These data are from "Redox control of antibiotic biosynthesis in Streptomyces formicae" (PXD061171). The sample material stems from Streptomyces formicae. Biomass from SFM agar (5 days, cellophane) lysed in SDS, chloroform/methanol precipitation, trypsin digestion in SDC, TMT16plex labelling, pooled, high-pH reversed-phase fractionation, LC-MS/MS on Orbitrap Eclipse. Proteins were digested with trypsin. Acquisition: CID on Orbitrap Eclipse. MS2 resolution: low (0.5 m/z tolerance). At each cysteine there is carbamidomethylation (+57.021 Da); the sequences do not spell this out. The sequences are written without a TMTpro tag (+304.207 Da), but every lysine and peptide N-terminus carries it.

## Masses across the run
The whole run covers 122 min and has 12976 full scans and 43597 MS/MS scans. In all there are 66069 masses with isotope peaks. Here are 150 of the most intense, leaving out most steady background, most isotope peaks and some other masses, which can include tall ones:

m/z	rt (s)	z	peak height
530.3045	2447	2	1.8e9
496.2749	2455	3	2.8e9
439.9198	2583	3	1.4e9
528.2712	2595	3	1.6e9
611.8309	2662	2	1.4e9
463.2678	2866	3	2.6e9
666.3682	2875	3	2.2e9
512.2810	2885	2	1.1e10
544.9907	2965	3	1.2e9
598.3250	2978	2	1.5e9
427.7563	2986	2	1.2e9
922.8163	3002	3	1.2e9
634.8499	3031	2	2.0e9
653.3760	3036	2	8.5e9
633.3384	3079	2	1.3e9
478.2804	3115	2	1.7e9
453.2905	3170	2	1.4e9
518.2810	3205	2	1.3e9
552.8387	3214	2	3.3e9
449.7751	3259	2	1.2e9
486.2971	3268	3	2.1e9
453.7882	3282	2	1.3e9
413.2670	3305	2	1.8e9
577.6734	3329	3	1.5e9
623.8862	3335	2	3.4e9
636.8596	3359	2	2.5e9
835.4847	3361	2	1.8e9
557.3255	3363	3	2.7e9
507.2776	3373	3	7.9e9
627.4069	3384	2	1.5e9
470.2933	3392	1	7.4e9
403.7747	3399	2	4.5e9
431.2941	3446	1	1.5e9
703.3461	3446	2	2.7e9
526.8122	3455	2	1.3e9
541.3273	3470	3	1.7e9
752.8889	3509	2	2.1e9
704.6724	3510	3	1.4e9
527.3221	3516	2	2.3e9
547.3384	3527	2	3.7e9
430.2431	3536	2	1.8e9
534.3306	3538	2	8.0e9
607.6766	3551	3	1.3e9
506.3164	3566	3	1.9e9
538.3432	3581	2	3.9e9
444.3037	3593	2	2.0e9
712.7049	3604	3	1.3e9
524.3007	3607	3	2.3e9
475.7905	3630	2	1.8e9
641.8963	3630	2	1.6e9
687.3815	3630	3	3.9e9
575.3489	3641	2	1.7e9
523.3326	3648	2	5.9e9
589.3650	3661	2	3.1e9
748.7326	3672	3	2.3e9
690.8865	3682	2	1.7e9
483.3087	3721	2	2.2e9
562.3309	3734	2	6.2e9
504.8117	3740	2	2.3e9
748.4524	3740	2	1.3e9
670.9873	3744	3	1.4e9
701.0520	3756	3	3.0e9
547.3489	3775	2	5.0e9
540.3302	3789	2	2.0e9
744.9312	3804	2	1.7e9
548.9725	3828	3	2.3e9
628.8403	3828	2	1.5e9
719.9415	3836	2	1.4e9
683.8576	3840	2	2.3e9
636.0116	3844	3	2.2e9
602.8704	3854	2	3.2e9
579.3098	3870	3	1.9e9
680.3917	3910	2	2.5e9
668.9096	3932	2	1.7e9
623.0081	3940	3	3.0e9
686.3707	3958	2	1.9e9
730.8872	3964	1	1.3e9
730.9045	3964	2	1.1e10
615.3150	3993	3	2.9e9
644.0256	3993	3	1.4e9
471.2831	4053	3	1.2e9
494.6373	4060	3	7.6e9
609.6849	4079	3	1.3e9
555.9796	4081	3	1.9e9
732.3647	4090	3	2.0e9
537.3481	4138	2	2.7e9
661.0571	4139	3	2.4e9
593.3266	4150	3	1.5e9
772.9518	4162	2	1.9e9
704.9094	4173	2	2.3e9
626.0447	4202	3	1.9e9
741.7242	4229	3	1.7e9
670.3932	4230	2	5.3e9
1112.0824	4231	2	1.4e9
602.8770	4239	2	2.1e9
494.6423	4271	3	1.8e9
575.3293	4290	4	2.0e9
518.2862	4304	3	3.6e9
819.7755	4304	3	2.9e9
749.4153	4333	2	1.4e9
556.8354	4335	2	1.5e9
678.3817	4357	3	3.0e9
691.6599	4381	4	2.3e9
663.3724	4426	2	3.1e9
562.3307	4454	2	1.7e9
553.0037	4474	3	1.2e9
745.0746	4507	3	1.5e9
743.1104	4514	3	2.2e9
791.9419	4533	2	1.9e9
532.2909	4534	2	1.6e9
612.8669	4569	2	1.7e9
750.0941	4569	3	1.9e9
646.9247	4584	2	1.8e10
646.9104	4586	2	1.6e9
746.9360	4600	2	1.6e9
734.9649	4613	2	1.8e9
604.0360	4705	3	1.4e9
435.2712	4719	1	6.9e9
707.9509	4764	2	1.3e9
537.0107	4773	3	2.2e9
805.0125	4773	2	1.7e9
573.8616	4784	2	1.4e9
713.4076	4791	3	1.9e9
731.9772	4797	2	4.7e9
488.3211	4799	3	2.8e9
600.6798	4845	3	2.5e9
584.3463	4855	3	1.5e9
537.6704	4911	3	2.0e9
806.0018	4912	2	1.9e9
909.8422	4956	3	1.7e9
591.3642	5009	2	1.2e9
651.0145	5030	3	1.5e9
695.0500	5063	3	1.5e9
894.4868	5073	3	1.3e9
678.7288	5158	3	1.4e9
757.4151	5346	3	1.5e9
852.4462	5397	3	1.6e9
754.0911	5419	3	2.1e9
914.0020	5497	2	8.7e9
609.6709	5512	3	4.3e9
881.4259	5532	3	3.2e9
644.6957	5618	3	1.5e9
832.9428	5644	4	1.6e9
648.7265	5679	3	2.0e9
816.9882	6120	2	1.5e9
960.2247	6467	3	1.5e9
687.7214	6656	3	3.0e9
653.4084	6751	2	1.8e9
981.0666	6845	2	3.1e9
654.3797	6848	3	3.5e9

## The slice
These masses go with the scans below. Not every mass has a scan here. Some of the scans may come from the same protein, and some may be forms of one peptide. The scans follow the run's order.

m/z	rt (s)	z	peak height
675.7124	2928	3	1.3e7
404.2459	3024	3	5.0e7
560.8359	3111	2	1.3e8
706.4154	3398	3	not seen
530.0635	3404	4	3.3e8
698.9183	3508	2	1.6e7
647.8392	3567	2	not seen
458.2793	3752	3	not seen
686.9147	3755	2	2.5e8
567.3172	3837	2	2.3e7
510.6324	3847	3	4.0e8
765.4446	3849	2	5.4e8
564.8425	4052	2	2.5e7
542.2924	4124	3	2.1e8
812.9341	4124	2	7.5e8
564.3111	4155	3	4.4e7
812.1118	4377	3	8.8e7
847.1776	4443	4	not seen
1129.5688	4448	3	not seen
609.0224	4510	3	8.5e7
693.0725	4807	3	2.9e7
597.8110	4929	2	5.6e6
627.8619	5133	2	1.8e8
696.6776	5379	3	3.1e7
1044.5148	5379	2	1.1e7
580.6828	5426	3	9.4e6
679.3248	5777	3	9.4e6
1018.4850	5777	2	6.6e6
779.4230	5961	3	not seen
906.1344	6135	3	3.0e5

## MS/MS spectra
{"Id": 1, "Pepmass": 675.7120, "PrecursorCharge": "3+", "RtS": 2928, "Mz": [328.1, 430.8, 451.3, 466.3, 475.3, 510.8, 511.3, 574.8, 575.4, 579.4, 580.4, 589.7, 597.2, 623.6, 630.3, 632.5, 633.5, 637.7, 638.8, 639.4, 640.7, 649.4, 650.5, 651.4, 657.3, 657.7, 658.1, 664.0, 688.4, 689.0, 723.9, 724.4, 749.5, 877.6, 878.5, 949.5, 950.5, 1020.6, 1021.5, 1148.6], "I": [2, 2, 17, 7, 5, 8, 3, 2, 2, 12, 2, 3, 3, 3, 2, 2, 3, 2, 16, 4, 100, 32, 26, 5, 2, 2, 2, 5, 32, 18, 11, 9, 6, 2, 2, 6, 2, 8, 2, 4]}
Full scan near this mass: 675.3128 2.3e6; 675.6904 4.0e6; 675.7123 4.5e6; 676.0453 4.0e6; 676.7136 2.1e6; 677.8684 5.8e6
Putative peptide: TAADNTAAQQVAQK (prob. 99%)
Protein: N-acetyltransferase domain-containing protein (KY5_1342c, A0A291Q3M1)
Explained peaks:
| m/z | ion |
|---|---|
| 451.3 | y1 +K |
| 579.4 | y2 +Q |
| 650.5 | y3 +A |
| 749.5 | y4 +V |
| 877.6 | y5 +Q |
| 878.5 | b6 |
| 949.5 | b7 +A |
| 475.3 | b7 2+ |
| 1020.6 | b8 +A |
| 510.8 | b8 2+ |
| 1148.6 | b9 +Q |
| 638.8 | b10 2+ +Q |
| 688.4 | b11 2+ +V |
| 723.9 | b12 2+ +A |
| 633.5 | y3-NH3 |
| 466.3 | b7-H2O 2+ |
| 580.4 | y2 iso1 |
| 651.4 | y3 iso1 |
| 950.5 | b7 iso1 |
| 1021.5 | b8 iso1 |

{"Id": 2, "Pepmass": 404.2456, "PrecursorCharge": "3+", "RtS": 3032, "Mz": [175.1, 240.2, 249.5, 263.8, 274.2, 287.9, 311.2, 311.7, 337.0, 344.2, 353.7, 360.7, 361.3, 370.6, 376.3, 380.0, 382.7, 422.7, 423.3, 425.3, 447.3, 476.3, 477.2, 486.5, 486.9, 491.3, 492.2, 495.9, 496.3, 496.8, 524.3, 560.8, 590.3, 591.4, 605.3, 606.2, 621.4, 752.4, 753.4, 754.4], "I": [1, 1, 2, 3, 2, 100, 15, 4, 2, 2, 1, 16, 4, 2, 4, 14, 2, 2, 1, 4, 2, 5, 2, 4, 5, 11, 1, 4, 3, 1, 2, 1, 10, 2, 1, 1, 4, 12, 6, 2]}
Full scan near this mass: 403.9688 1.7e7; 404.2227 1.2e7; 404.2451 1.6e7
Putative peptide: ADVPVIHR (prob. 99%)
Protein: TraB protein (KY5_2571, A0A291Q7A6)
Explained peaks:
| m/z | ion |
|---|---|
| 425.3 | y3 +IHR |
| 524.3 | y4 +V |
| 621.4 | y5 +P |
| 311.2 | y5 2+ |
| 360.7 | y6 2+ +V |
| 376.3 | b1 +A |
| 491.3 | b2 +D |
| 590.3 | b3 +V |
| 344.2 | b4 2+ +P |
| 492.2 | b2 iso1 |
| 591.4 | b3 iso1 |

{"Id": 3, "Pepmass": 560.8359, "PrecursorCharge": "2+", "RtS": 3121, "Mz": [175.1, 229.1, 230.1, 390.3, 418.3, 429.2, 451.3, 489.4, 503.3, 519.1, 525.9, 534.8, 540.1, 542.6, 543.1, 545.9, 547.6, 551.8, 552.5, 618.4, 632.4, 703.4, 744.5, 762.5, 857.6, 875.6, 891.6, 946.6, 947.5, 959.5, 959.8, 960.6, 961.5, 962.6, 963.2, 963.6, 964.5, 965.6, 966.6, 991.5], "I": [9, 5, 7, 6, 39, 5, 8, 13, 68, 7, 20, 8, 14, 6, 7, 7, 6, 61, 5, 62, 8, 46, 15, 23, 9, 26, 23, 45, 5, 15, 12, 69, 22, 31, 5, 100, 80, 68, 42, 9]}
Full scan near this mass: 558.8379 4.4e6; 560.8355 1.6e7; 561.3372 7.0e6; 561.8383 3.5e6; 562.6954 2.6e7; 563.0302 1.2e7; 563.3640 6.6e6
Putative peptide: LAEGSIAR (prob. 99%)
Protein: CTP synthase (pyrG, A0A291Q5H8)
Explained peaks:
| m/z | ion |
|---|---|
| 175.1 | y1 +R |
| 503.3 | y5 |
| 632.4 | y6 +E |
| 703.4 | y7 +A |
| 418.3 | b1 +L |
| 489.4 | b2 +A |
| 618.4 | b3 +E |
| 762.5 | b5 +GS |
| 875.6 | b6 +I |
| 946.6 | b7 +A |
| 229.1 | y2-NH3 |
| 429.2 | y4-NH3 |
| 744.5 | b5-H2O |
| 857.6 | b6-H2O |
| 390.3 | a1 |
| 551.8 | precursor-H2O 2+ |
| 947.5 | b7 iso1 |

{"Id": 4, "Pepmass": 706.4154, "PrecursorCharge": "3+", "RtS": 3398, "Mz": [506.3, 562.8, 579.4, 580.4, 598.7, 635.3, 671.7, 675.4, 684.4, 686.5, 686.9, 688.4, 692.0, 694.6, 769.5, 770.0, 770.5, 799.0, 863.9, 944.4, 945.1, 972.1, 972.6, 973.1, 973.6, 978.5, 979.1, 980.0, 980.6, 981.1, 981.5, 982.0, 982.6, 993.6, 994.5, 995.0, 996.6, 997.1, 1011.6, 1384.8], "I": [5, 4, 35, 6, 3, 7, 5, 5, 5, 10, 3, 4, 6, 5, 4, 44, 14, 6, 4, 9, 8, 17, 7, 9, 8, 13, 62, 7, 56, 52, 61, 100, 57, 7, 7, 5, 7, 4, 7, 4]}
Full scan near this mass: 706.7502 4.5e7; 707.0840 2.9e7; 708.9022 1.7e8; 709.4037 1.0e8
Putative peptide: SENVTSALKPHGIR (prob. 99%)
Protein: TraB protein (KY5_2571, A0A291Q7A6)
Explained peaks:
| m/z | ion |
|---|---|
| 579.4 | y5 |
| 1011.6 | y6 +K |
| 506.3 | y6 2+ |
| 562.8 | y7 2+ +L |
| 598.7 | y8 2+ +A |
| 799.0 | y12 2+ |
| 635.3 | b3 +SEN |
| 770.0 | b9 2+ |
| 972.1 | b13 2+ |
| 580.4 | y5 iso1 |

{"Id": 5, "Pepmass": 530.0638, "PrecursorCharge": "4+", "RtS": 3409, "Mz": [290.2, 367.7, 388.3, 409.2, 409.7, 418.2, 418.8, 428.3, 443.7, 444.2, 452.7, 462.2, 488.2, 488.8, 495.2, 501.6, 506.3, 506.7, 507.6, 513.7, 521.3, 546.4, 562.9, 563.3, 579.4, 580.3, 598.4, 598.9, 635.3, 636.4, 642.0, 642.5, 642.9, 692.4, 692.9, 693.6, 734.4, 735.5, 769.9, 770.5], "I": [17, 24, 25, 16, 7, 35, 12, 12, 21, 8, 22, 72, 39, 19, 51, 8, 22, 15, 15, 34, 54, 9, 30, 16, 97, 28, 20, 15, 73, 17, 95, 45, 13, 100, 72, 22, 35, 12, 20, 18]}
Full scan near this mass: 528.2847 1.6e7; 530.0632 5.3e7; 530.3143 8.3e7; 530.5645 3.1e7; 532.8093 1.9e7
The same neutral mass as scan 4, in a different charge state and at about the same time. Shared peaks include scan 4's b3, b9 2+, y5, y6 2+, y7 2+ and y8 2+.
Putative peptide: SENVTSALKPHGIR (prob. 99%)
Protein: TraB protein (KY5_2571, A0A291Q7A6)
Explained peaks:
| m/z | ion |
|---|---|
| 579.4 | y5 |
| 290.2 | y5 2+ |
| 506.3 | y6 2+ +K |
| 562.9 | y7 2+ +L |
| 598.4 | y8 2+ +A |
| 642.0 | y9 2+ +S |
| 692.4 | y10 2+ +T |
| 462.2 | y10 3+ |
| 495.2 | y11 3+ +V |
| 521.3 | b2 +SE |
| 635.3 | b3 +N |
| 734.4 | b4 +V |
| 769.9 | b9 2+ |
| 580.3 | y5 iso1 |
| 636.4 | b3 iso1 |
| 735.5 | b4 iso1 |

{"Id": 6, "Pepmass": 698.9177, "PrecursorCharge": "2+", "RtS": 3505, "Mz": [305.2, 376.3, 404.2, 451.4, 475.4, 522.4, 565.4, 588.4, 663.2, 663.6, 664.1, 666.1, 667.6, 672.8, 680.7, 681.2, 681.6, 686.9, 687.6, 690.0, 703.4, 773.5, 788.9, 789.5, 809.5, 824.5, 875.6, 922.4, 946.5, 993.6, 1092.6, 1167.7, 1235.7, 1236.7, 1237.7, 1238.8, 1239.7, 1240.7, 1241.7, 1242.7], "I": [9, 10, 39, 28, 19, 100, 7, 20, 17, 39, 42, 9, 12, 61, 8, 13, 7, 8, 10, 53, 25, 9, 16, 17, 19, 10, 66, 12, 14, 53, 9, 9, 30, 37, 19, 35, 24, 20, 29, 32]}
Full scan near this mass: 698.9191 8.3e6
Putative peptide: VALDGDAK (prob. 99%)
Protein: Htaa domain-containing protein (KY5_2269c, A0A291Q726)
Explained peaks:
| m/z | ion |
|---|---|
| 451.4 | y1 +K |
| 522.4 | y2 +A |
| 809.5 | y5 +DGD |
| 922.4 | y6 +L |
| 993.6 | y7 +A |
| 404.2 | b1 +V |
| 475.4 | b2 +A |
| 588.4 | b3 +L |
| 703.4 | b4 +D |
| 875.6 | b6 +GD |
| 946.5 | b7 +A |
| 376.3 | a1 |
| 690.0 | precursor-H2O 2+ |

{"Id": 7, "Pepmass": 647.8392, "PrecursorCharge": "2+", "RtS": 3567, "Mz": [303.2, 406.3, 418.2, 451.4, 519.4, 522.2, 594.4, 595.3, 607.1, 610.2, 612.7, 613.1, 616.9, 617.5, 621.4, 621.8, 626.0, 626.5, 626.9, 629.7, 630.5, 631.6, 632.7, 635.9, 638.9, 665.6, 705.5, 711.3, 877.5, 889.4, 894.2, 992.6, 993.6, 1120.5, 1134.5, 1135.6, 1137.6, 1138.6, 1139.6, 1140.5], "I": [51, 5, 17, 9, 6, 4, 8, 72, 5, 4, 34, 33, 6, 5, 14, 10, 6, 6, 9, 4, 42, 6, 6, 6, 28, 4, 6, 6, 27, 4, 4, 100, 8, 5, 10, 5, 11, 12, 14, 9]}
Putative peptide: TIWGDDQR (prob. 98%)
Protein: Acetyl-coenzyme A synthetase (acsA, A0A291QD06)
Explained peaks:
| m/z | ion |
|---|---|
| 303.2 | y2 +QR |
| 418.2 | y3 +D |
| 889.4 | y7 |
| 406.3 | b1 +T |
| 519.4 | b2 +I |
| 705.5 | b3 +W |
| 877.5 | b5 +GD |
| 992.6 | b6 +D |
| 1120.5 | b7 +Q |
| 638.9 | precursor-H2O 2+ |
| 993.6 | b6 iso1 |

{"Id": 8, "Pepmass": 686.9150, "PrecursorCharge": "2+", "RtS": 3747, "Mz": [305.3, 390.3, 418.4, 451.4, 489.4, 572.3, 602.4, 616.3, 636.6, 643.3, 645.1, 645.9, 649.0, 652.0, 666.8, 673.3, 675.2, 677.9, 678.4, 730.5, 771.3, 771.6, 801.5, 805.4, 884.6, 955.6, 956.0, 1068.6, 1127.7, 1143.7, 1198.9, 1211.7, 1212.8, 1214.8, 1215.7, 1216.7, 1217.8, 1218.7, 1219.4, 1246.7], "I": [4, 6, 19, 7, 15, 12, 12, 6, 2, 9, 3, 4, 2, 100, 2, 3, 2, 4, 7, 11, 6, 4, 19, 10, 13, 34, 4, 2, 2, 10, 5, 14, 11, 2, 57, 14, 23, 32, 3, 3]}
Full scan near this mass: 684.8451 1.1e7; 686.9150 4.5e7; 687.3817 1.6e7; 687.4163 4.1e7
Putative peptide: LALQAPTGAAR (prob. 99%)
Protein: TraB protein (KY5_2571, A0A291Q7A6)
Explained peaks:
| m/z | ion |
|---|---|
| 572.3 | y6 |
| 643.3 | y7 +A |
| 771.3 | y8 +Q |
| 884.6 | y9 +L |
| 955.6 | y10 +A |
| 418.4 | b1 +L |
| 489.4 | b2 +A |
| 602.4 | b3 +L |
| 730.5 | b4 +Q |
| 801.5 | b5 +A |
| 1127.7 | b9 |
| 1198.9 | b10 +A |
| 390.3 | a1 |
| 677.9 | precursor-H2O 2+ |

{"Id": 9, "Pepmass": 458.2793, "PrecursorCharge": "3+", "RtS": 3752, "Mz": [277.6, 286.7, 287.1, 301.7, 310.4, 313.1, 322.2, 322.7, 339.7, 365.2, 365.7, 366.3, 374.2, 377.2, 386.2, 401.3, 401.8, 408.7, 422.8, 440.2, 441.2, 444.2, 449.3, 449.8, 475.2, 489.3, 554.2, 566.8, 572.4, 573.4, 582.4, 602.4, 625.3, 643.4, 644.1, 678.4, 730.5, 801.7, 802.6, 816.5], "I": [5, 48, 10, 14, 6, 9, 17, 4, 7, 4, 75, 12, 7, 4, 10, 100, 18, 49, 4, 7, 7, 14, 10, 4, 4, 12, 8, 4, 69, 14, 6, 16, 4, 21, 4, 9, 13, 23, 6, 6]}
The same neutral mass as scan 8, at another charge and at about the same time. Shared peaks include scan 8's b2, b3, b4, b5, y6 and y7.
Putative peptide: LALQAPTGAAR (prob. 99%)
Protein: TraB protein (KY5_2571, A0A291Q7A6)
Explained peaks:
| m/z | ion |
|---|---|
| 374.2 | y4 |
| 475.2 | y5 +T |
| 572.4 | y6 +P |
| 286.7 | y6 2+ |
| 643.4 | y7 +A |
| 322.2 | y7 2+ |
| 386.2 | y8 2+ +Q |
| 489.3 | b2 +LA |
| 602.4 | b3 +L |
| 301.7 | b3 2+ |
| 730.5 | b4 +Q |
| 801.7 | b5 +A |
| 401.3 | b5 2+ |
| 449.8 | b6 2+ +P |
| 377.2 | y8-H2O 2+ |
| 573.4 | y6 iso1 |
| 802.6 | b5 iso1 |

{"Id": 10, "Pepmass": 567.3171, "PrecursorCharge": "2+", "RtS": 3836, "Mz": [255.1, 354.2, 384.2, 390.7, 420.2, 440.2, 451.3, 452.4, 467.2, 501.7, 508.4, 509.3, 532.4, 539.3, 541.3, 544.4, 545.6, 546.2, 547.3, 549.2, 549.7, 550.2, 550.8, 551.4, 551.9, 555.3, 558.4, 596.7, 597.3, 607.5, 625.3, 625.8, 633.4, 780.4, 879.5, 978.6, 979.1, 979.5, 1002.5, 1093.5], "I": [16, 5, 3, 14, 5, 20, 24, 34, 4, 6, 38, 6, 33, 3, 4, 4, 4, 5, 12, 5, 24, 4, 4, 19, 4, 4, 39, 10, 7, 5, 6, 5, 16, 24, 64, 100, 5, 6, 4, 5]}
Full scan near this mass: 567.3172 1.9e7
Putative peptide: DNVFVVH (prob. 98%)
Protein: CTP synthase (pyrG, A0A291Q5H8)
Explained peaks:
| m/z | ion |
|---|---|
| 255.1 | y2 +VH |
| 354.2 | y3 +V |
| 420.2 | b1 +D |
| 633.4 | b3 +NV |
| 780.4 | b4 +F |
| 879.5 | b5 +V |
| 978.6 | b6 +V |
| 558.4 | precursor-H2O 2+ |

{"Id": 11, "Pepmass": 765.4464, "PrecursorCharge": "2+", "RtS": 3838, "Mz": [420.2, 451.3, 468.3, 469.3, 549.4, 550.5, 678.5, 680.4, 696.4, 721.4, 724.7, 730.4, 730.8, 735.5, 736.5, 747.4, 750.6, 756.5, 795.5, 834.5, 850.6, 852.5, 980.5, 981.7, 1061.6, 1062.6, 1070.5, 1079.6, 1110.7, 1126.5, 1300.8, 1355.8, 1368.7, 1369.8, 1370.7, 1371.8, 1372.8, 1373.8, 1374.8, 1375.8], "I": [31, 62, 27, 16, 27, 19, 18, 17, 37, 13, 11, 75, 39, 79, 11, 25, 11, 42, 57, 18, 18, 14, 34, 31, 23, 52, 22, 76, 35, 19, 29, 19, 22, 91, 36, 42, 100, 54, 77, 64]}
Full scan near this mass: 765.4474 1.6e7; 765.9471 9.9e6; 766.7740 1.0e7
Putative peptide: DEFVGGAVK (prob. 99%)
Protein: Putative calcium binding protein (KY5_3550c, A0A291QAI0)
Explained peaks:
| m/z | ion |
|---|---|
| 451.3 | y1 +K |
| 550.5 | y2 +V |
| 678.5 | y4 +GA |
| 735.5 | y5 +G |
| 834.5 | y6 +V |
| 981.7 | y7 +F |
| 1110.7 | y8 +E |
| 420.2 | b1 +D |
| 549.4 | b2 +E |
| 696.4 | b3 +F |
| 795.5 | b4 +V |
| 852.5 | b5 +G |
| 980.5 | b7 +GA |
| 1079.6 | b8 +V |
| 1061.6 | b8-H2O |
| 756.5 | precursor-H2O 2+ |
| 736.5 | y5 iso1 |

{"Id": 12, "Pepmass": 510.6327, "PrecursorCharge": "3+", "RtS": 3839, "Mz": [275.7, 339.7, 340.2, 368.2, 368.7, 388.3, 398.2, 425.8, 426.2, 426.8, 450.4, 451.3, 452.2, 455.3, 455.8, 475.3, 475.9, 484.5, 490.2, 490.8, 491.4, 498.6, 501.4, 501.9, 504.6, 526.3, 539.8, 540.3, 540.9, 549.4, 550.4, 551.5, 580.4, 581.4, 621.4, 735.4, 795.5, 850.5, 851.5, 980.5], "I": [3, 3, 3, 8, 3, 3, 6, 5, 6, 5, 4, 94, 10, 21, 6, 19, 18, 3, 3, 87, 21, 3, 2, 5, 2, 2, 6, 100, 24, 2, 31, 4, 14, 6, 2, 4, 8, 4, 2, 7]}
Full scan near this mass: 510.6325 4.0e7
Same neutral mass as scan 11, at another charge and at about the same time. Recurring here: scan 11's b2, b4, b7, y1, y2 and y5.
Putative peptide: DEFVGGAVK (prob. 99%)
Protein: Putative calcium binding protein (KY5_3550c, A0A291QAI0)
Explained peaks:
| m/z | ion |
|---|---|
| 451.3 | y1 +K |
| 550.4 | y2 +V |
| 621.4 | y3 +A |
| 339.7 | y4 2+ +G |
| 735.4 | y5 +G |
| 368.2 | y5 2+ |
| 491.4 | y7 2+ +FV |
| 549.4 | b2 +DE |
| 795.5 | b4 +FV |
| 398.2 | b4 2+ |
| 455.3 | b6 2+ +GG |
| 980.5 | b7 +A |
| 490.8 | b7 2+ |
| 540.3 | b8 2+ +V |
| 452.2 | y1 iso1 |
| 551.5 | y2 iso1 |

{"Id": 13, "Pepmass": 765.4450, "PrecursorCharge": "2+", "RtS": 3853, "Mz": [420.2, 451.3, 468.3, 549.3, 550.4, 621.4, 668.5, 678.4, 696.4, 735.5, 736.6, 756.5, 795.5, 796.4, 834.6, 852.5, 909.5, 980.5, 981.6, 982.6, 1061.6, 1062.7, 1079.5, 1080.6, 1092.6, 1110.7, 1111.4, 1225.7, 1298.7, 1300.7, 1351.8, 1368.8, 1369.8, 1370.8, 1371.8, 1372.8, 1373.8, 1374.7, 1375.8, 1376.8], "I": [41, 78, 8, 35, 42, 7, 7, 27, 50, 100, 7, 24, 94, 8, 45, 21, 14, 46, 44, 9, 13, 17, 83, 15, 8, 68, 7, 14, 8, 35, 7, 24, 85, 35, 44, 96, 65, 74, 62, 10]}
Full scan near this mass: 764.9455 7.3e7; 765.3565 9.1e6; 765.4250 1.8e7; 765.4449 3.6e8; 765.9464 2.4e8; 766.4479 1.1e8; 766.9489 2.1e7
Same neutral mass as scan 12, in a different charge state and at about the same time. Shared peaks include scan 12's b2, b4, b7, y1, y2, y3 and y5.
Putative peptide: DEFVGGAVK (prob. 99%)
Protein: Putative calcium binding protein (KY5_3550c, A0A291QAI0)
Explained peaks:
| m/z | ion |
|---|---|
| 451.3 | y1 +K |
| 550.4 | y2 +V |
| 621.4 | y3 +A |
| 678.4 | y4 +G |
| 735.5 | y5 +G |
| 834.6 | y6 +V |
| 981.6 | y7 +F |
| 1110.7 | y8 +E |
| 420.2 | b1 +D |
| 549.3 | b2 +E |
| 696.4 | b3 +F |
| 795.5 | b4 +V |
| 852.5 | b5 +G |
| 909.5 | b6 +G |
| 980.5 | b7 +A |
| 1079.5 | b8 +V |
| 1092.6 | y8-H2O |
| 1061.6 | b8-H2O |
| 668.5 | a3 |
| 756.5 | precursor-H2O 2+ |
| 736.6 | y5 iso1 |
| 796.4 | b4 iso1 |
| 982.6 | y7 iso1 |
| 1080.6 | b8 iso1 |

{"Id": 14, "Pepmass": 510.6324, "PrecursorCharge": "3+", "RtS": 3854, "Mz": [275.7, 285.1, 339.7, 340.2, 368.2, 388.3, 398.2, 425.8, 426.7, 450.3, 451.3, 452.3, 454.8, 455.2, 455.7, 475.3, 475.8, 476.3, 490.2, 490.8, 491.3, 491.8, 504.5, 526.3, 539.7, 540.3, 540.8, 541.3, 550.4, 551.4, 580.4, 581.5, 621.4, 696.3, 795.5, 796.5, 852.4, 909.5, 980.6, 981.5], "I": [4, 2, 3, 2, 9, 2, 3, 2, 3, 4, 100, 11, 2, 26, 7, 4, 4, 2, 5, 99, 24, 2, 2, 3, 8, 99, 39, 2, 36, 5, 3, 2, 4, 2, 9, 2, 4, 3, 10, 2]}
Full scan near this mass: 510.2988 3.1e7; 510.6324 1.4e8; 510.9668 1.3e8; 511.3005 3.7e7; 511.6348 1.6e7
Same neutral mass as scan 13, at another charge and at about the same time. Shared peaks include scan 13's b3, b4, b5, b6, b7, y1, y2 and y3.
Putative peptide: DEFVGGAVK (prob. 99%)
Protein: Putative calcium binding protein (KY5_3550c, A0A291QAI0)
Explained peaks:
| m/z | ion |
|---|---|
| 451.3 | y1 +K |
| 550.4 | y2 +V |
| 621.4 | y3 +A |
| 339.7 | y4 2+ +G |
| 368.2 | y5 2+ +G |
| 491.3 | y7 2+ +FV |
| 696.3 | b3 +DEF |
| 795.5 | b4 +V |
| 398.2 | b4 2+ |
| 852.4 | b5 +G |
| 426.7 | b5 2+ |
| 909.5 | b6 +G |
| 455.2 | b6 2+ |
| 980.6 | b7 +A |
| 490.8 | b7 2+ |
| 540.3 | b8 2+ +V |
| 452.3 | y1 iso1 |
| 551.4 | y2 iso1 |
| 796.5 | b4 iso1 |

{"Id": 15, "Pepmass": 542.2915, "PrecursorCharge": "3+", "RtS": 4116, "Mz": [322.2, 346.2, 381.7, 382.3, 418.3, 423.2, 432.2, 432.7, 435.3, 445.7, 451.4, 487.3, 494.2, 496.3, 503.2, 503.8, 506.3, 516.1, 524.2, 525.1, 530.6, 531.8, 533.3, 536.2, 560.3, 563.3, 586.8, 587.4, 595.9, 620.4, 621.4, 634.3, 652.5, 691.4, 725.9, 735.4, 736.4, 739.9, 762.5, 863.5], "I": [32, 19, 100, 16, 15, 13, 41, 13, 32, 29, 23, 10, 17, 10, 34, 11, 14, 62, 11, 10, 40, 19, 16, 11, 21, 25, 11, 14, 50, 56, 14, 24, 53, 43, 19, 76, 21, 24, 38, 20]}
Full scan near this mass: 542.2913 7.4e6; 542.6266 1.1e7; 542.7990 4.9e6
Putative peptide: LSEGAQDGGALFR (prob. 99%)
Protein: Htaa domain-containing protein (KY5_2269c, A0A291Q726)
Explained peaks:
| m/z | ion |
|---|---|
| 322.2 | y2 +FR |
| 435.3 | y3 +L |
| 506.3 | y4 +A |
| 563.3 | y5 +G |
| 620.4 | y6 +G |
| 735.4 | y7 +D |
| 863.5 | y8 +Q |
| 432.2 | y8 2+ |
| 496.3 | y10 2+ +GA |
| 418.3 | b1 +L |
| 634.3 | b3 +SE |
| 691.4 | b4 +G |
| 762.5 | b5 +A |
| 445.7 | b6 2+ +Q |
| 503.2 | b7 2+ +D |
| 560.3 | b9 2+ +GG |
| 595.9 | b10 2+ +A |
| 652.5 | b11 2+ +L |
| 725.9 | b12 2+ +F |
| 586.8 | b10-H2O 2+ |
| 487.3 | b2-H2O or y10-H2O 2+ |
| 621.4 | y6 iso1 |
| 736.4 | y7 iso1 |

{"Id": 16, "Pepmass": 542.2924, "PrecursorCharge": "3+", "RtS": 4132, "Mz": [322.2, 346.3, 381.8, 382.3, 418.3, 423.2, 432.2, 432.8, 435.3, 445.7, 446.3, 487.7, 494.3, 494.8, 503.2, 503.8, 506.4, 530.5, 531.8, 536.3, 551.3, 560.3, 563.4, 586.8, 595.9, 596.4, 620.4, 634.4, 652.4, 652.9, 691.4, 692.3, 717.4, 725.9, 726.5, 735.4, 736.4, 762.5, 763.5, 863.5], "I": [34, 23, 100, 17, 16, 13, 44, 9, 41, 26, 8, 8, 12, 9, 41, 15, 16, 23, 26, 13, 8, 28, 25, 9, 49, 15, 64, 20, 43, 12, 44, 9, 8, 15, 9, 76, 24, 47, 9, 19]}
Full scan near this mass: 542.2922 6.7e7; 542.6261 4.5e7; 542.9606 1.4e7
Same precursor as scan 15 and at about the same time. Recurring here: that scan's y2, y3, y4, y5, y6, y7, y8 and y8 2+.
Putative peptide: LSEGAQDGGALFR (prob. 99%)
Protein: Htaa domain-containing protein (KY5_2269c, A0A291Q726)
Explained peaks:
| m/z | ion |
|---|---|
| 322.2 | y2 +FR |
| 435.3 | y3 +L |
| 506.4 | y4 +A |
| 563.4 | y5 +G |
| 620.4 | y6 +G |
| 735.4 | y7 +D |
| 863.5 | y8 +Q |
| 432.2 | y8 2+ |
| 418.3 | b1 +L |
| 634.4 | b3 +SE |
| 691.4 | b4 +G |
| 762.5 | b5 +A |
| 445.7 | b6 2+ +Q |
| 503.2 | b7 2+ +D |
| 531.8 | b8 2+ +G |
| 560.3 | b9 2+ +G |
| 595.9 | b10 2+ +A |
| 652.4 | b11 2+ +L |
| 725.9 | b12 2+ +F |
| 494.3 | b7-H2O 2+ |
| 551.3 | b9-H2O 2+ |
| 536.3 | precursor-H2O 3+ |
| 692.3 | b4 iso1 |
| 736.4 | y7 iso1 |
| 763.5 | b5 iso1 |

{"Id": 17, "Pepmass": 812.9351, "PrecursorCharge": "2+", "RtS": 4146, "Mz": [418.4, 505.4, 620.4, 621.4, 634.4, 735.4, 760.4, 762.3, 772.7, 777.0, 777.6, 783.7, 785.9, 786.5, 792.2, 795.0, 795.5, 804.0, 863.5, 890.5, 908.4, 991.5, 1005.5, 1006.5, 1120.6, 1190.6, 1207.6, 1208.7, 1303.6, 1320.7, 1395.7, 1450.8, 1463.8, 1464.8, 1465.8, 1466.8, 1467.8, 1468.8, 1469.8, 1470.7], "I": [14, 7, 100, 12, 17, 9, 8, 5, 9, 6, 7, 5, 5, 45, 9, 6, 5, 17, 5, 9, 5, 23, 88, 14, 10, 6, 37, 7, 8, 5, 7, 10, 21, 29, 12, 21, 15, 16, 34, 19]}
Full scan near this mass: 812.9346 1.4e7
The same neutral mass as scan 16, in a different charge state and at about the same time. The peaks in common include that scan's b1, b3, b5, y6, y7 and y8.
Putative peptide: LSEGAQDGGALFR (prob. 99%)
Protein: Htaa domain-containing protein (KY5_2269c, A0A291Q726)
Explained peaks:
| m/z | ion |
|---|---|
| 620.4 | y6 |
| 735.4 | y7 +D |
| 863.5 | y8 +Q |
| 991.5 | y10 +GA |
| 1120.6 | y11 +E |
| 1207.6 | y12 +S |
| 418.4 | b1 +L |
| 505.4 | b2 +S |
| 634.4 | b3 +E |
| 762.3 | b5 +GA |
| 890.5 | b6 +Q |
| 1005.5 | b7 +D |
| 1303.6 | b11 |
| 1450.8 | b12 +F |
| 804.0 | precursor-H2O 2+ |
| 621.4 | y6 iso1 |
| 1006.5 | b7 iso1 |
| 1208.7 | y12 iso1 |

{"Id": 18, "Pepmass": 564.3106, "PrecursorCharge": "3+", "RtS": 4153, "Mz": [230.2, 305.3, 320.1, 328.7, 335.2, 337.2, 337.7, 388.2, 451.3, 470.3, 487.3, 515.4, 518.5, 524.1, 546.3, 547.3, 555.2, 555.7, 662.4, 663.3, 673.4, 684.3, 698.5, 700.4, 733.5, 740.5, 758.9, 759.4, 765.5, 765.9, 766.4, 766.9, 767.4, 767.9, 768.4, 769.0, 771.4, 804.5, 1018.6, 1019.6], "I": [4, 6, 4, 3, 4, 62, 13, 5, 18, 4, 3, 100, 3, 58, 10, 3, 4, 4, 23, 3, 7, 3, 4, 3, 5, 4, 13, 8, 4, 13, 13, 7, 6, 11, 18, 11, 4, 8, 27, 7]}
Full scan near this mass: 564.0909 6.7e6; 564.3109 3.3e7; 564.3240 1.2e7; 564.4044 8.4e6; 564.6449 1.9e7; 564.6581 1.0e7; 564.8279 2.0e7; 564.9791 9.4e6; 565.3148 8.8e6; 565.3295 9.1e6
Putative peptide: IEDAAVDWGVRR (prob. 99%)
Protein: Htaa domain-containing protein (KY5_2269c, A0A291Q726)
Explained peaks:
| m/z | ion |
|---|---|
| 487.3 | y4 |
| 673.4 | y5 +W |
| 337.2 | y5 2+ |
| 515.4 | y9 2+ |
| 662.4 | b3 +IED |
| 733.5 | b4 +A |
| 804.5 | b5 +A |
| 1018.6 | b7 +VD |
| 758.9 | b11 2+ |
| 470.3 | y4-NH3 |
| 771.4 | y6-NH3 |
| 663.3 | b3 iso1 |
| 1019.6 | b7 iso1 |

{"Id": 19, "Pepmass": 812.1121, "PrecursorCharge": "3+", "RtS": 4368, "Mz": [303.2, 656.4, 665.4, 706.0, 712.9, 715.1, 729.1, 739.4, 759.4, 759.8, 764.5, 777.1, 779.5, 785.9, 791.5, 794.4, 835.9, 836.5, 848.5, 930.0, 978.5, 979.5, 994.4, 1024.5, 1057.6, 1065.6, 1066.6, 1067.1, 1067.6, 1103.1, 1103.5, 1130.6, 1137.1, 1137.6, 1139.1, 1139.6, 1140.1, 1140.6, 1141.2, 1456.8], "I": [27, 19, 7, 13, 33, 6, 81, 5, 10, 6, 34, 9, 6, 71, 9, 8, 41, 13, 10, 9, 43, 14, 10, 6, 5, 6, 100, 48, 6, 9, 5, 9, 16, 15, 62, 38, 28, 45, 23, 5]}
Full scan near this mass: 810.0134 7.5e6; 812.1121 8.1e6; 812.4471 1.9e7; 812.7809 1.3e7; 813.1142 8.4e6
Putative peptide: SGTVDLFKPAAYGTDQR (prob. 99%)
Protein: TraB protein (KY5_2571, A0A291Q7A6)
Explained peaks:
| m/z | ion |
|---|---|
| 303.2 | y2 +QR |
| 739.4 | y6 |
| 978.5 | y9 +PAA |
| 706.0 | y10 2+ +K |
| 779.5 | y11 2+ +F |
| 835.9 | y12 2+ +L |
| 764.5 | b5 |
| 1024.5 | b7 +LF |
| 1456.8 | b8 +K |
| 729.1 | b8 2+ |
| 848.5 | b11 2+ +PAA |
| 930.0 | b12 2+ +Y |
| 1066.6 | b15 2+ +GTD |
| 1130.6 | b16 2+ +Q |
| 1057.6 | b15-H2O 2+ |
| 979.5 | y9 iso1 |

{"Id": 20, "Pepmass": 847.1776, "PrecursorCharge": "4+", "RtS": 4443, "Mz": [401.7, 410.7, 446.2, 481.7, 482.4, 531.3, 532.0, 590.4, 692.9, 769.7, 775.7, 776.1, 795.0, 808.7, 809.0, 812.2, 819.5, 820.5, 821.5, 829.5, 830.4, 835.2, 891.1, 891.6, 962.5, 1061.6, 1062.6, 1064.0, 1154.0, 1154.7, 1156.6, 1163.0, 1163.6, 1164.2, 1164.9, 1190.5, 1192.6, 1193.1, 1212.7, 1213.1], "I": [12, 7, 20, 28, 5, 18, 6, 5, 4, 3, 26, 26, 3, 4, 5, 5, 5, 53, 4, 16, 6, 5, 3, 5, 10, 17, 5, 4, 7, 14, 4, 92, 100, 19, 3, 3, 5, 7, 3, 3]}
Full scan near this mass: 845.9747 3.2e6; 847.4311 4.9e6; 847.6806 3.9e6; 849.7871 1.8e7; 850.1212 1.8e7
Putative peptide: AVDTEAAVPTGTASNYFGNRDDLLTQAGAR (prob. 90%)
Protein: Transcriptional regulator, TetR family (KY5_1568c, A0A291Q509)
Explained peaks:
| m/z | ion |
|---|---|
| 829.5 | y8 |
| 1064.0 | y20 2+ |
| 1163.6 | y22 2+ +PT |
| 776.1 | y22 3+ |
| 590.4 | b3 +AVD |
| 820.5 | b5 +TE |
| 891.6 | b6 +A |
| 446.2 | b6 2+ |
| 962.5 | b7 +A |
| 481.7 | b7 2+ |
| 1061.6 | b8 +V |
| 531.3 | b8 2+ |
| 1154.0 | y22-H2O 2+ |
| 821.5 | b5 iso1 |
| 830.4 | y8 iso1 |
| 1062.6 | b8 iso1 |

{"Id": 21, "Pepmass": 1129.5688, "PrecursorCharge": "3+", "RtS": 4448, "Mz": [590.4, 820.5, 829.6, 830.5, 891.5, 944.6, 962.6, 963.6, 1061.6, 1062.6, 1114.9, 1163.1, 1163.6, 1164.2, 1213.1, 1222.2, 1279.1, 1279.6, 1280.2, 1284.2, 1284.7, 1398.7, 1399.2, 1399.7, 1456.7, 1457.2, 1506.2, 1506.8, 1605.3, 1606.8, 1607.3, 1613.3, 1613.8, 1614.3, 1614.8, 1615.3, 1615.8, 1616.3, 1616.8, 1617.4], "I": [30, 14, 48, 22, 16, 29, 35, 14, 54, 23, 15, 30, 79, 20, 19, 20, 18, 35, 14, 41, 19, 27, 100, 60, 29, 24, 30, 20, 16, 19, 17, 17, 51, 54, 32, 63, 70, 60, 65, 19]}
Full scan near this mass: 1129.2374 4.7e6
Putative peptide: AVDTEAAVPTGTASNYFGN(+0.98)RDDLLTQAGAR (prob. 45%); else AVDTEAAVPTGTASN(+0.98)YFGNRDDLLTQAGAR (prob. 30%)
Protein: Transcriptional regulator, TetR family (KY5_1568c, A0A291Q509), if the peptide is right
Explained peaks (top candidate):
| m/z | ion |
|---|---|
| 829.6 | y8 |
| 944.6 | y9 +D |
| 1114.9 | y21 2+ |
| 1163.6 | y22 2+ +P |
| 1284.2 | y25 2+ +AAV |
| 1399.2 | y27 2+ +TE |
| 1456.7 | y28 2+ +D |
| 1506.2 | y29 2+ +V |
| 590.4 | b3 +AVD |
| 820.5 | b5 +TE |
| 891.5 | b6 +A |
| 962.6 | b7 +A |
| 1061.6 | b8 +V |
| 1222.2 | b21 2+ |
| 1279.6 | b22 2+ +D |
| 1606.8 | b29 2+ |
| 1213.1 | y23 2+ or b21-H2O 2+ |
| 830.5 | y8 iso1 |
| 963.6 | b7 iso1 |
| 1062.6 | b8 iso1 |

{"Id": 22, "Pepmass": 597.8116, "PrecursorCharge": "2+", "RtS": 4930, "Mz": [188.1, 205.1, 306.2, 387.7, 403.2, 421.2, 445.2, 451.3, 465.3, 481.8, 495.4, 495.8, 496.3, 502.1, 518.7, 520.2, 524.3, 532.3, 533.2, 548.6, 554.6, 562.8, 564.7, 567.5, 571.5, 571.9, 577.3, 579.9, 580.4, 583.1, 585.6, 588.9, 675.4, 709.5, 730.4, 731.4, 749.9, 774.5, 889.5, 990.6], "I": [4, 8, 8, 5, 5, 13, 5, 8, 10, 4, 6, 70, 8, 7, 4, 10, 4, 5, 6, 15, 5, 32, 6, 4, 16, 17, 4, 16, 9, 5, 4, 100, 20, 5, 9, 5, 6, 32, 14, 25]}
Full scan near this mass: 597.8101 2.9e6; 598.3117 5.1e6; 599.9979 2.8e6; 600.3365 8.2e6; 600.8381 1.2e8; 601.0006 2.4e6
Putative peptide: CPIVDTW (prob. 99%)
Protein: Acetyl-coenzyme A synthetase (acsA, A0A291QD06)
Explained peaks:
| m/z | ion |
|---|---|
| 205.1 | y1 +W |
| 306.2 | y2 +T |
| 421.2 | y3 +D |
| 520.2 | y4 +V |
| 730.4 | y6 +PI |
| 465.3 | b1 +C |
| 675.4 | b3 +PI |
| 774.5 | b4 +V |
| 889.5 | b5 +D |
| 990.6 | b6 +T |
| 188.1 | y1-NH3 |
| 403.2 | y3-H2O |
| 588.9 | precursor-H2O 2+ |
| 731.4 | y6 iso1 |

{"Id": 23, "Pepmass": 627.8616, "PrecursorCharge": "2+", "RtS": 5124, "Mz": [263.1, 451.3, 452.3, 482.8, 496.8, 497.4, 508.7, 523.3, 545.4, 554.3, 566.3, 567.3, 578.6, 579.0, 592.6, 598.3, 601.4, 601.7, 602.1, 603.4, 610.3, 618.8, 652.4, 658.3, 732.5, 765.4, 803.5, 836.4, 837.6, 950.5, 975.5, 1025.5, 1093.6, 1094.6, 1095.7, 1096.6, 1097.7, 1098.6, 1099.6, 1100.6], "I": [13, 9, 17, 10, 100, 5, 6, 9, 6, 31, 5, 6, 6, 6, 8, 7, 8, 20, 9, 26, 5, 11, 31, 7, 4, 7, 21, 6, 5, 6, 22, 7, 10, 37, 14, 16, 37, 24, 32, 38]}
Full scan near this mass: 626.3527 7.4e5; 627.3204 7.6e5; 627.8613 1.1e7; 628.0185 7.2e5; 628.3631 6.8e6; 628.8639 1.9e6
Putative peptide: FAELARPF (prob. 90%); else FAEIARPF (prob. 5%)
Protein: Putative calcium binding protein (KY5_3550c, A0A291QAI0)
Explained peaks (top candidate):
| m/z | ion |
|---|---|
| 263.1 | y2 +PF |
| 603.4 | y5 +LAR |
| 732.5 | y6 +E |
| 803.5 | y7 +A |
| 452.3 | b1 +F |
| 523.3 | b2 +A |
| 652.4 | b3 +E |
| 765.4 | b4 +L |
| 836.4 | b5 +A |
| 496.8 | b6 2+ +R |
| 545.4 | b7 2+ +P |
| 975.5 | b6-NH3 |
| 618.8 | precursor-H2O 2+ |

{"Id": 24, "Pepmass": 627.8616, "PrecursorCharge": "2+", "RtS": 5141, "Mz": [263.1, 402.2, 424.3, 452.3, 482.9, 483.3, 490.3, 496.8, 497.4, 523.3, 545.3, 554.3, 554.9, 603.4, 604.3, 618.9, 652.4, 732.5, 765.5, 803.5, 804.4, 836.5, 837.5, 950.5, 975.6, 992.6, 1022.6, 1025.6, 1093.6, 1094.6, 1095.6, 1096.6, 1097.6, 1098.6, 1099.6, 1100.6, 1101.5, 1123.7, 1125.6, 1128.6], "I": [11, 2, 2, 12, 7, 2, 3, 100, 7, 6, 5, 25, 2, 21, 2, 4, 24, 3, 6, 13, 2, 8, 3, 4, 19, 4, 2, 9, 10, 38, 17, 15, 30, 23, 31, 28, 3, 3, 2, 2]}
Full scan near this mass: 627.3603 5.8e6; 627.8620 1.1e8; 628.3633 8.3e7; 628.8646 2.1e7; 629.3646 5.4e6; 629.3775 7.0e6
Same precursor as scan 23 and at about the same time. The peaks in common include scan 23's b4, b5, b6 2+, b7 2+, y2, y5, y6 and y7.
Putative peptide: FAELARPF (prob. 90%); else FAEIARPF (prob. 5%)
Protein: Putative calcium binding protein (KY5_3550c, A0A291QAI0)
Explained peaks (top candidate):
| m/z | ion |
|---|---|
| 263.1 | y2 +PF |
| 490.3 | y4 +AR |
| 603.4 | y5 +L |
| 732.5 | y6 +E |
| 803.5 | y7 +A |
| 452.3 | b1 +F |
| 523.3 | b2 +A |
| 652.4 | b3 +E |
| 765.5 | b4 +L |
| 836.5 | b5 +A |
| 992.6 | b6 +R |
| 496.8 | b6 2+ |
| 545.3 | b7 2+ +P |
| 402.2 | y3-NH3 |
| 975.6 | b6-NH3 |
| 424.3 | a1 |
| 618.9 | precursor-H2O 2+ |
| 604.3 | y5 iso1 |
| 804.4 | y7 iso1 |
| 837.5 | b5 iso1 |

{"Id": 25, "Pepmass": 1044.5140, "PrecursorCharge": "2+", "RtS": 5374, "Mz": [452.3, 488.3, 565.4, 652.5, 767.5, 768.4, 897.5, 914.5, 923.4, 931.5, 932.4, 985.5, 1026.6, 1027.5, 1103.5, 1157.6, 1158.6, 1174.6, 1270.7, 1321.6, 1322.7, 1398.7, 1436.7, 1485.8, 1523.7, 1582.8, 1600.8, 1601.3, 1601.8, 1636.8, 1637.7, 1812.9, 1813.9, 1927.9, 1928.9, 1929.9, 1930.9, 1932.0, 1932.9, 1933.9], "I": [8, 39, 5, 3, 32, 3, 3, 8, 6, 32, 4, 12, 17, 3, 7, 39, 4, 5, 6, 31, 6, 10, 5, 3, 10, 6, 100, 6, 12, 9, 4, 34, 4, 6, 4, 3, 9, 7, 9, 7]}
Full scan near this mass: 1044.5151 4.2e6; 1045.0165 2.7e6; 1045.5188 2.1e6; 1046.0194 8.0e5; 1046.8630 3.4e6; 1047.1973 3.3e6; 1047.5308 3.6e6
Putative peptide: FLSDFAGDLQSDPDTR (prob. 99%)
Protein: Putative membrane protein (KY5_3025c, A0A291Q993)
Explained peaks:
| m/z | ion |
|---|---|
| 488.3 | y4 |
| 931.5 | y8 |
| 1103.5 | y10 +GD |
| 1174.6 | y11 +A |
| 1321.6 | y12 +F |
| 1436.7 | y13 +D |
| 1523.7 | y14 +S |
| 1636.8 | y15 +L |
| 452.3 | b1 +F |
| 565.4 | b2 +L |
| 652.5 | b3 +S |
| 767.5 | b4 +D |
| 914.5 | b5 +F |
| 985.5 | b6 +A |
| 1157.6 | b8 +GD |
| 1270.7 | b9 +L |
| 1398.7 | b10 +Q |
| 1485.8 | b11 +S |
| 1600.8 | b12 +D |
| 1812.9 | b14 +PD |
| 897.5 | b5-NH3 |
| 1582.8 | b12-H2O |
| 768.4 | b4 iso1 |
| 932.4 | y8 iso1 |
| 1158.6 | b8 iso1 |
| 1322.7 | y12 iso1 |
| 1637.7 | y15 iso1 |
| 1813.9 | b14 iso1 |

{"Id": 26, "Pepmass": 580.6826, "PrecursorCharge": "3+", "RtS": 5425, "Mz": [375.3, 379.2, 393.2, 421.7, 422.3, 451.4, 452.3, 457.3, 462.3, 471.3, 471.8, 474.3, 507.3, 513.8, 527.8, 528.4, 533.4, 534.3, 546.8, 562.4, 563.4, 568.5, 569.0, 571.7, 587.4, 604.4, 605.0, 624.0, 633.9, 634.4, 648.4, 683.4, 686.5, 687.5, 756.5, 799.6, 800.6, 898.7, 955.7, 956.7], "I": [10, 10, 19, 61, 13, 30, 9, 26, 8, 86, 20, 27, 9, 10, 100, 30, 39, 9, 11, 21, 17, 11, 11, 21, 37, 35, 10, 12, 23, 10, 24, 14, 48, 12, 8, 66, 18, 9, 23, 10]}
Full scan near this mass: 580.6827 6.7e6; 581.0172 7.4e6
Putative peptide: LDDHGVLVLVLSR (prob. 99%)
Protein: Membrane protein (KY5_6869c, A0A291QK31)
Explained peaks:
| m/z | ion |
|---|---|
| 375.3 | y3 +LSR |
| 474.3 | y4 +V |
| 587.4 | y5 +L |
| 686.5 | y6 +V |
| 799.6 | y7 +L |
| 898.7 | y8 +V |
| 955.7 | y9 +G |
| 546.8 | y10 2+ +H |
| 604.4 | y11 2+ +D |
| 533.4 | b2 +LD |
| 648.4 | b3 +D |
| 393.2 | b4 2+ +H |
| 421.7 | b5 2+ +G |
| 471.3 | b6 2+ +V |
| 527.8 | b7 2+ +L |
| 633.9 | b9 2+ +VL |
| 683.4 | b10 2+ +V |
| 462.3 | b6-H2O 2+ |
| 568.5 | b8-H2O 2+ |
| 534.3 | b2 iso1 |
| 687.5 | y6 iso1 |
| 800.6 | y7 iso1 |
| 956.7 | y9 iso1 |

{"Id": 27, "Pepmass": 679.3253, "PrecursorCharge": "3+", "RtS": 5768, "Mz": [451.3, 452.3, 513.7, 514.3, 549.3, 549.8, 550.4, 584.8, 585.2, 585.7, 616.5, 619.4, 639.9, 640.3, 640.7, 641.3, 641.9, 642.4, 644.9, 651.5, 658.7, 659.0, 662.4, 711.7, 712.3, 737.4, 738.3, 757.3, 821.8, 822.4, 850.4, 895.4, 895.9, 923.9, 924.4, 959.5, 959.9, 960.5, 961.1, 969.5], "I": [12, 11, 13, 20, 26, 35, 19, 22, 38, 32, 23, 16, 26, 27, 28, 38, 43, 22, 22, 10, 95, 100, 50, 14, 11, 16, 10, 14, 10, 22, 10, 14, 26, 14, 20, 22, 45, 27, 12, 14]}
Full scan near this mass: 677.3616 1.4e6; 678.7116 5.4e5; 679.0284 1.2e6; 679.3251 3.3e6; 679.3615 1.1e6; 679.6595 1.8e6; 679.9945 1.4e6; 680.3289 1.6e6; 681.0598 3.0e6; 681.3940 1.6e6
Putative peptide: EDFSTAAAALCAEFGAT (prob. 60%)
Protein: Putative calcium binding protein (KY5_3550c, A0A291QAI0), if the peptide is right
Explained peaks:
| m/z | ion |
|---|---|
| 549.8 | b8 2+ |
| 585.2 | b9 2+ +A |
| 641.3 | b10 2+ +L |
| 737.4 | y7-H2O |

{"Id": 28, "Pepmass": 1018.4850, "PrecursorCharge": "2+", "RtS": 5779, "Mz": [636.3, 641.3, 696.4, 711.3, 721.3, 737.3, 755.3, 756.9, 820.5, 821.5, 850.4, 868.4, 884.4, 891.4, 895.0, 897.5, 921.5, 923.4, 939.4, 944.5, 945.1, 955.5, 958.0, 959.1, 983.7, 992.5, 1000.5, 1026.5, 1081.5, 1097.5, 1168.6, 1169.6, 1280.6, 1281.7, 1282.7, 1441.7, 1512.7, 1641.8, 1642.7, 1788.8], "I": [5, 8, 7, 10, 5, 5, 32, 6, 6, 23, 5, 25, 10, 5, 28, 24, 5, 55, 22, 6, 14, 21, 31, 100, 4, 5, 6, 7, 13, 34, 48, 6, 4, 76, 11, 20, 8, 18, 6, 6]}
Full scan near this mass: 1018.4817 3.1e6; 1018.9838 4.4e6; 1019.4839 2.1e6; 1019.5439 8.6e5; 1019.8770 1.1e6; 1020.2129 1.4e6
Putative peptide: EDFSTAAAALCAEFGAT (prob. 99%)
Protein: Putative calcium binding protein (KY5_3550c, A0A291QAI0)
Explained peaks:
| m/z | ion |
|---|---|
| 755.3 | y7 |
| 868.4 | y8 +L |
| 939.4 | y9 +A |
| 1081.5 | y11 +AA |
| 696.4 | b3 +EDF |
| 884.4 | b5 +ST |
| 955.5 | b6 +A |
| 1026.5 | b7 +A |
| 1097.5 | b8 +A |
| 1168.6 | b9 +A |
| 1281.7 | b10 +L |
| 1441.7 | b11 +C |
| 1512.7 | b12 +A |
| 1641.8 | b13 +E |
| 1788.8 | b14 +F |
| 737.3 | y7-H2O |
| 850.4 | y8-H2O |
| 921.5 | y9-H2O |
| 992.5 | y10-H2O |
| 1169.6 | b9 iso1 |
| 1282.7 | b10 iso1 |
| 1642.7 | b13 iso1 |

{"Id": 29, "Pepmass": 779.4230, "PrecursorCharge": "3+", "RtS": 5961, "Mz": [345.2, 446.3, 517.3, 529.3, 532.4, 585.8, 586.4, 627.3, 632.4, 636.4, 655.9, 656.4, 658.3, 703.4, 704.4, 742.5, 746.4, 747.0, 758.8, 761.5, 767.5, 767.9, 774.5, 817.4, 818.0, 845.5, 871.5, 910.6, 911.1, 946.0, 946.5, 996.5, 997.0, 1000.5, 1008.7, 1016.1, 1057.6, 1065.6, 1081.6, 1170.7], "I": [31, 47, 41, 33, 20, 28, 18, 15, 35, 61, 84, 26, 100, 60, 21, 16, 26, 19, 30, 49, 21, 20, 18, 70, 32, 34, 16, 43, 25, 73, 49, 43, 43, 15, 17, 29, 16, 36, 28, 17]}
Putative peptide: VQPLEEGLTGYAAWATGLR (prob. 99%)
Protein: Adenosine 5'-phosphosulfate reductase (cysH, A0A291QIT5)
Explained peaks:
| m/z | ion |
|---|---|
| 345.2 | y3 +GLR |
| 446.3 | y4 +T |
| 517.3 | y5 +A |
| 703.4 | y6 +W |
| 774.5 | y7 +A |
| 845.5 | y8 +A |
| 1008.7 | y9 +Y |
| 1065.6 | y10 +G |
| 532.4 | b2 +VQ |
| 742.5 | b4 +PL |
| 871.5 | b5 +E |
| 1000.5 | b6 +E |
| 1057.6 | b7 +G |
| 1170.7 | b8 +L |
| 636.4 | b9 2+ +T |
| 746.4 | b11 2+ +GY |
| 817.4 | b13 2+ +AA |
| 910.6 | b14 2+ +W |
| 946.0 | b15 2+ +A |
| 996.5 | b16 2+ +T |
| 1081.6 | b18 2+ +GL |
| 627.3 | b9-H2O 2+ |
| 655.9 | b10-H2O 2+ |
| 1016.1 | b17-H2O 2+ |
| 704.4 | y6 iso1 |

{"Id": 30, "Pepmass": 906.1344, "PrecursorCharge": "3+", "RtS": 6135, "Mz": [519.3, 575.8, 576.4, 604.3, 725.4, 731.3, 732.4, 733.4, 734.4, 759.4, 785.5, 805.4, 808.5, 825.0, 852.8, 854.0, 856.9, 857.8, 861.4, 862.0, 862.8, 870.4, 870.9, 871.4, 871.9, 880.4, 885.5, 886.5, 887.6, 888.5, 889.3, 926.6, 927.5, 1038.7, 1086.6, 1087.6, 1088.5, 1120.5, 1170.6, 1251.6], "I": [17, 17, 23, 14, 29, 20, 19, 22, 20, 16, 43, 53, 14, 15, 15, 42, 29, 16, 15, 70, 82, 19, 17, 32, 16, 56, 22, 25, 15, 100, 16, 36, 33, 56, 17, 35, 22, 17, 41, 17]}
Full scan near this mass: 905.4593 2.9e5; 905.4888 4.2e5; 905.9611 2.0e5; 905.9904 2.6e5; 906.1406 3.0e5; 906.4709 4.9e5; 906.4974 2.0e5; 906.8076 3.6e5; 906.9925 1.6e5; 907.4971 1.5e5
Putative peptide: AGLLSGYALGEEPEQTTATYDLL (prob. 60%)
Protein: TraB protein (KY5_2571, A0A291Q7A6), if the peptide is right
Explained peaks:
| m/z | ion |
|---|---|
| 1251.6 | y11 |
| 733.4 | b12 2+ |
| 785.5 | b6-H2O |

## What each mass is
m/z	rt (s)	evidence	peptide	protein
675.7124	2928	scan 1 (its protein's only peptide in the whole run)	TAADNTAAQQVAQK	N-acetyltransferase domain-containing protein (A0A291Q3M1) (rests on one peptide)
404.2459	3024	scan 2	ADVPVIHR	TraB protein (A0A291Q7A6)
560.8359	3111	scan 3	LAEGSIAR	pyrG
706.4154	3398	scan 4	SENVTSALKPHGIR	TraB protein (A0A291Q7A6)
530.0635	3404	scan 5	SENVTSALKPHGIR	TraB protein (A0A291Q7A6)
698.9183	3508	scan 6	VALDGDAK	Htaa domain-containing protein (A0A291Q726)
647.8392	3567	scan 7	TIWGDDQR	acsA
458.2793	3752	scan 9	LALQAPTGAAR	TraB protein (A0A291Q7A6)
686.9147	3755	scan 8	LALQAPTGAAR	TraB protein (A0A291Q7A6)
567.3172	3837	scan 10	DNVFVVH	pyrG
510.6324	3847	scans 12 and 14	DEFVGGAVK	Putative calcium binding protein (A0A291QAI0)
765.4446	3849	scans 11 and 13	DEFVGGAVK	Putative calcium binding protein (A0A291QAI0)
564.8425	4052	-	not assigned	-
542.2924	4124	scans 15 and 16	LSEGAQDGGALFR	Htaa domain-containing protein (A0A291Q726)
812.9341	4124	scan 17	LSEGAQDGGALFR	Htaa domain-containing protein (A0A291Q726)
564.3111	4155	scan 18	IEDAAVDWGVRR	Htaa domain-containing protein (A0A291Q726)
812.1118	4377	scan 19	SGTVDLFKPAAYGTDQR	TraB protein (A0A291Q7A6)
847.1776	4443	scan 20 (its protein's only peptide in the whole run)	AVDTEAAVPTGTASNYFGNRDDLLTQAGAR	Transcriptional regulator, TetR family (A0A291Q509) (rests on one peptide)
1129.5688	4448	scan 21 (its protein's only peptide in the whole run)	AVDTEAAVPTGTASNYFGN(+0.98)RDDLLTQAGAR (only a guess)	Transcriptional regulator, TetR family (A0A291Q509), if the peptide is right (rests on one peptide)
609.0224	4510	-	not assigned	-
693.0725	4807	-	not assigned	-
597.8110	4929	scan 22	CPIVDTW	acsA
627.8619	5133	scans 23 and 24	FAELARPF	Putative calcium binding protein (A0A291QAI0)
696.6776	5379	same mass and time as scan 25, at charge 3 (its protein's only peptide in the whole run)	FLSDFAGDLQSDPDTR	Putative membrane protein (A0A291Q993) (rests on one peptide)
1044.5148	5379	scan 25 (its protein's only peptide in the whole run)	FLSDFAGDLQSDPDTR	Putative membrane protein (A0A291Q993) (rests on one peptide)
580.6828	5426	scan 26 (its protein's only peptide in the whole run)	LDDHGVLVLVLSR	Membrane protein (A0A291QK31) (rests on one peptide)
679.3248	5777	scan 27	EDFSTAAAALCAEFGAT (uncertain)	Putative calcium binding protein (A0A291QAI0), if the peptide is right
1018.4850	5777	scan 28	EDFSTAAAALCAEFGAT	Putative calcium binding protein (A0A291QAI0)
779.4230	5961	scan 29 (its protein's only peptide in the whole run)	VQPLEEGLTGYAAWATGLR	cysH (rests on one peptide)
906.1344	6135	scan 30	AGLLSGYALGEEPEQTTATYDLL (uncertain)	TraB protein (A0A291Q7A6), if the peptide is right

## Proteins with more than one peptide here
- Scans 2, 4, 5, 8, 9 and 19: 4 peptides of TraB protein (KY5_2571, A0A291Q7A6). These scans cover residues 146-156, 245-252, 371-387 and 701-714 of its 752 residues. Scan 30 may belong here too.
- Scans 3 and 10: 2 peptides of CTP synthase (pyrG, A0A291Q5H8). These scans cover residues 179-185 and 456-463 of its 559 residues.
- Scans 6, 15, 16, 17 and 18: 3 peptides of Htaa domain-containing protein (KY5_2269c, A0A291Q726). These scans cover residues 244-255, 272-284 and 403-410 of its 485 residues.
- Scans 7 and 22: 2 peptides of Acetyl-coenzyme A synthetase (acsA, A0A291QD06). These scans cover residues 408-414 and 477-484 of its 652 residues.
- Scans 11, 12, 13, 14, 23, 24 and 28: 3 peptides of Putative calcium binding protein (KY5_3550c, A0A291QAI0). These scans cover residues 28-44, 79-87 and 96-103 of its 170 residues. Scan 27 may belong here too.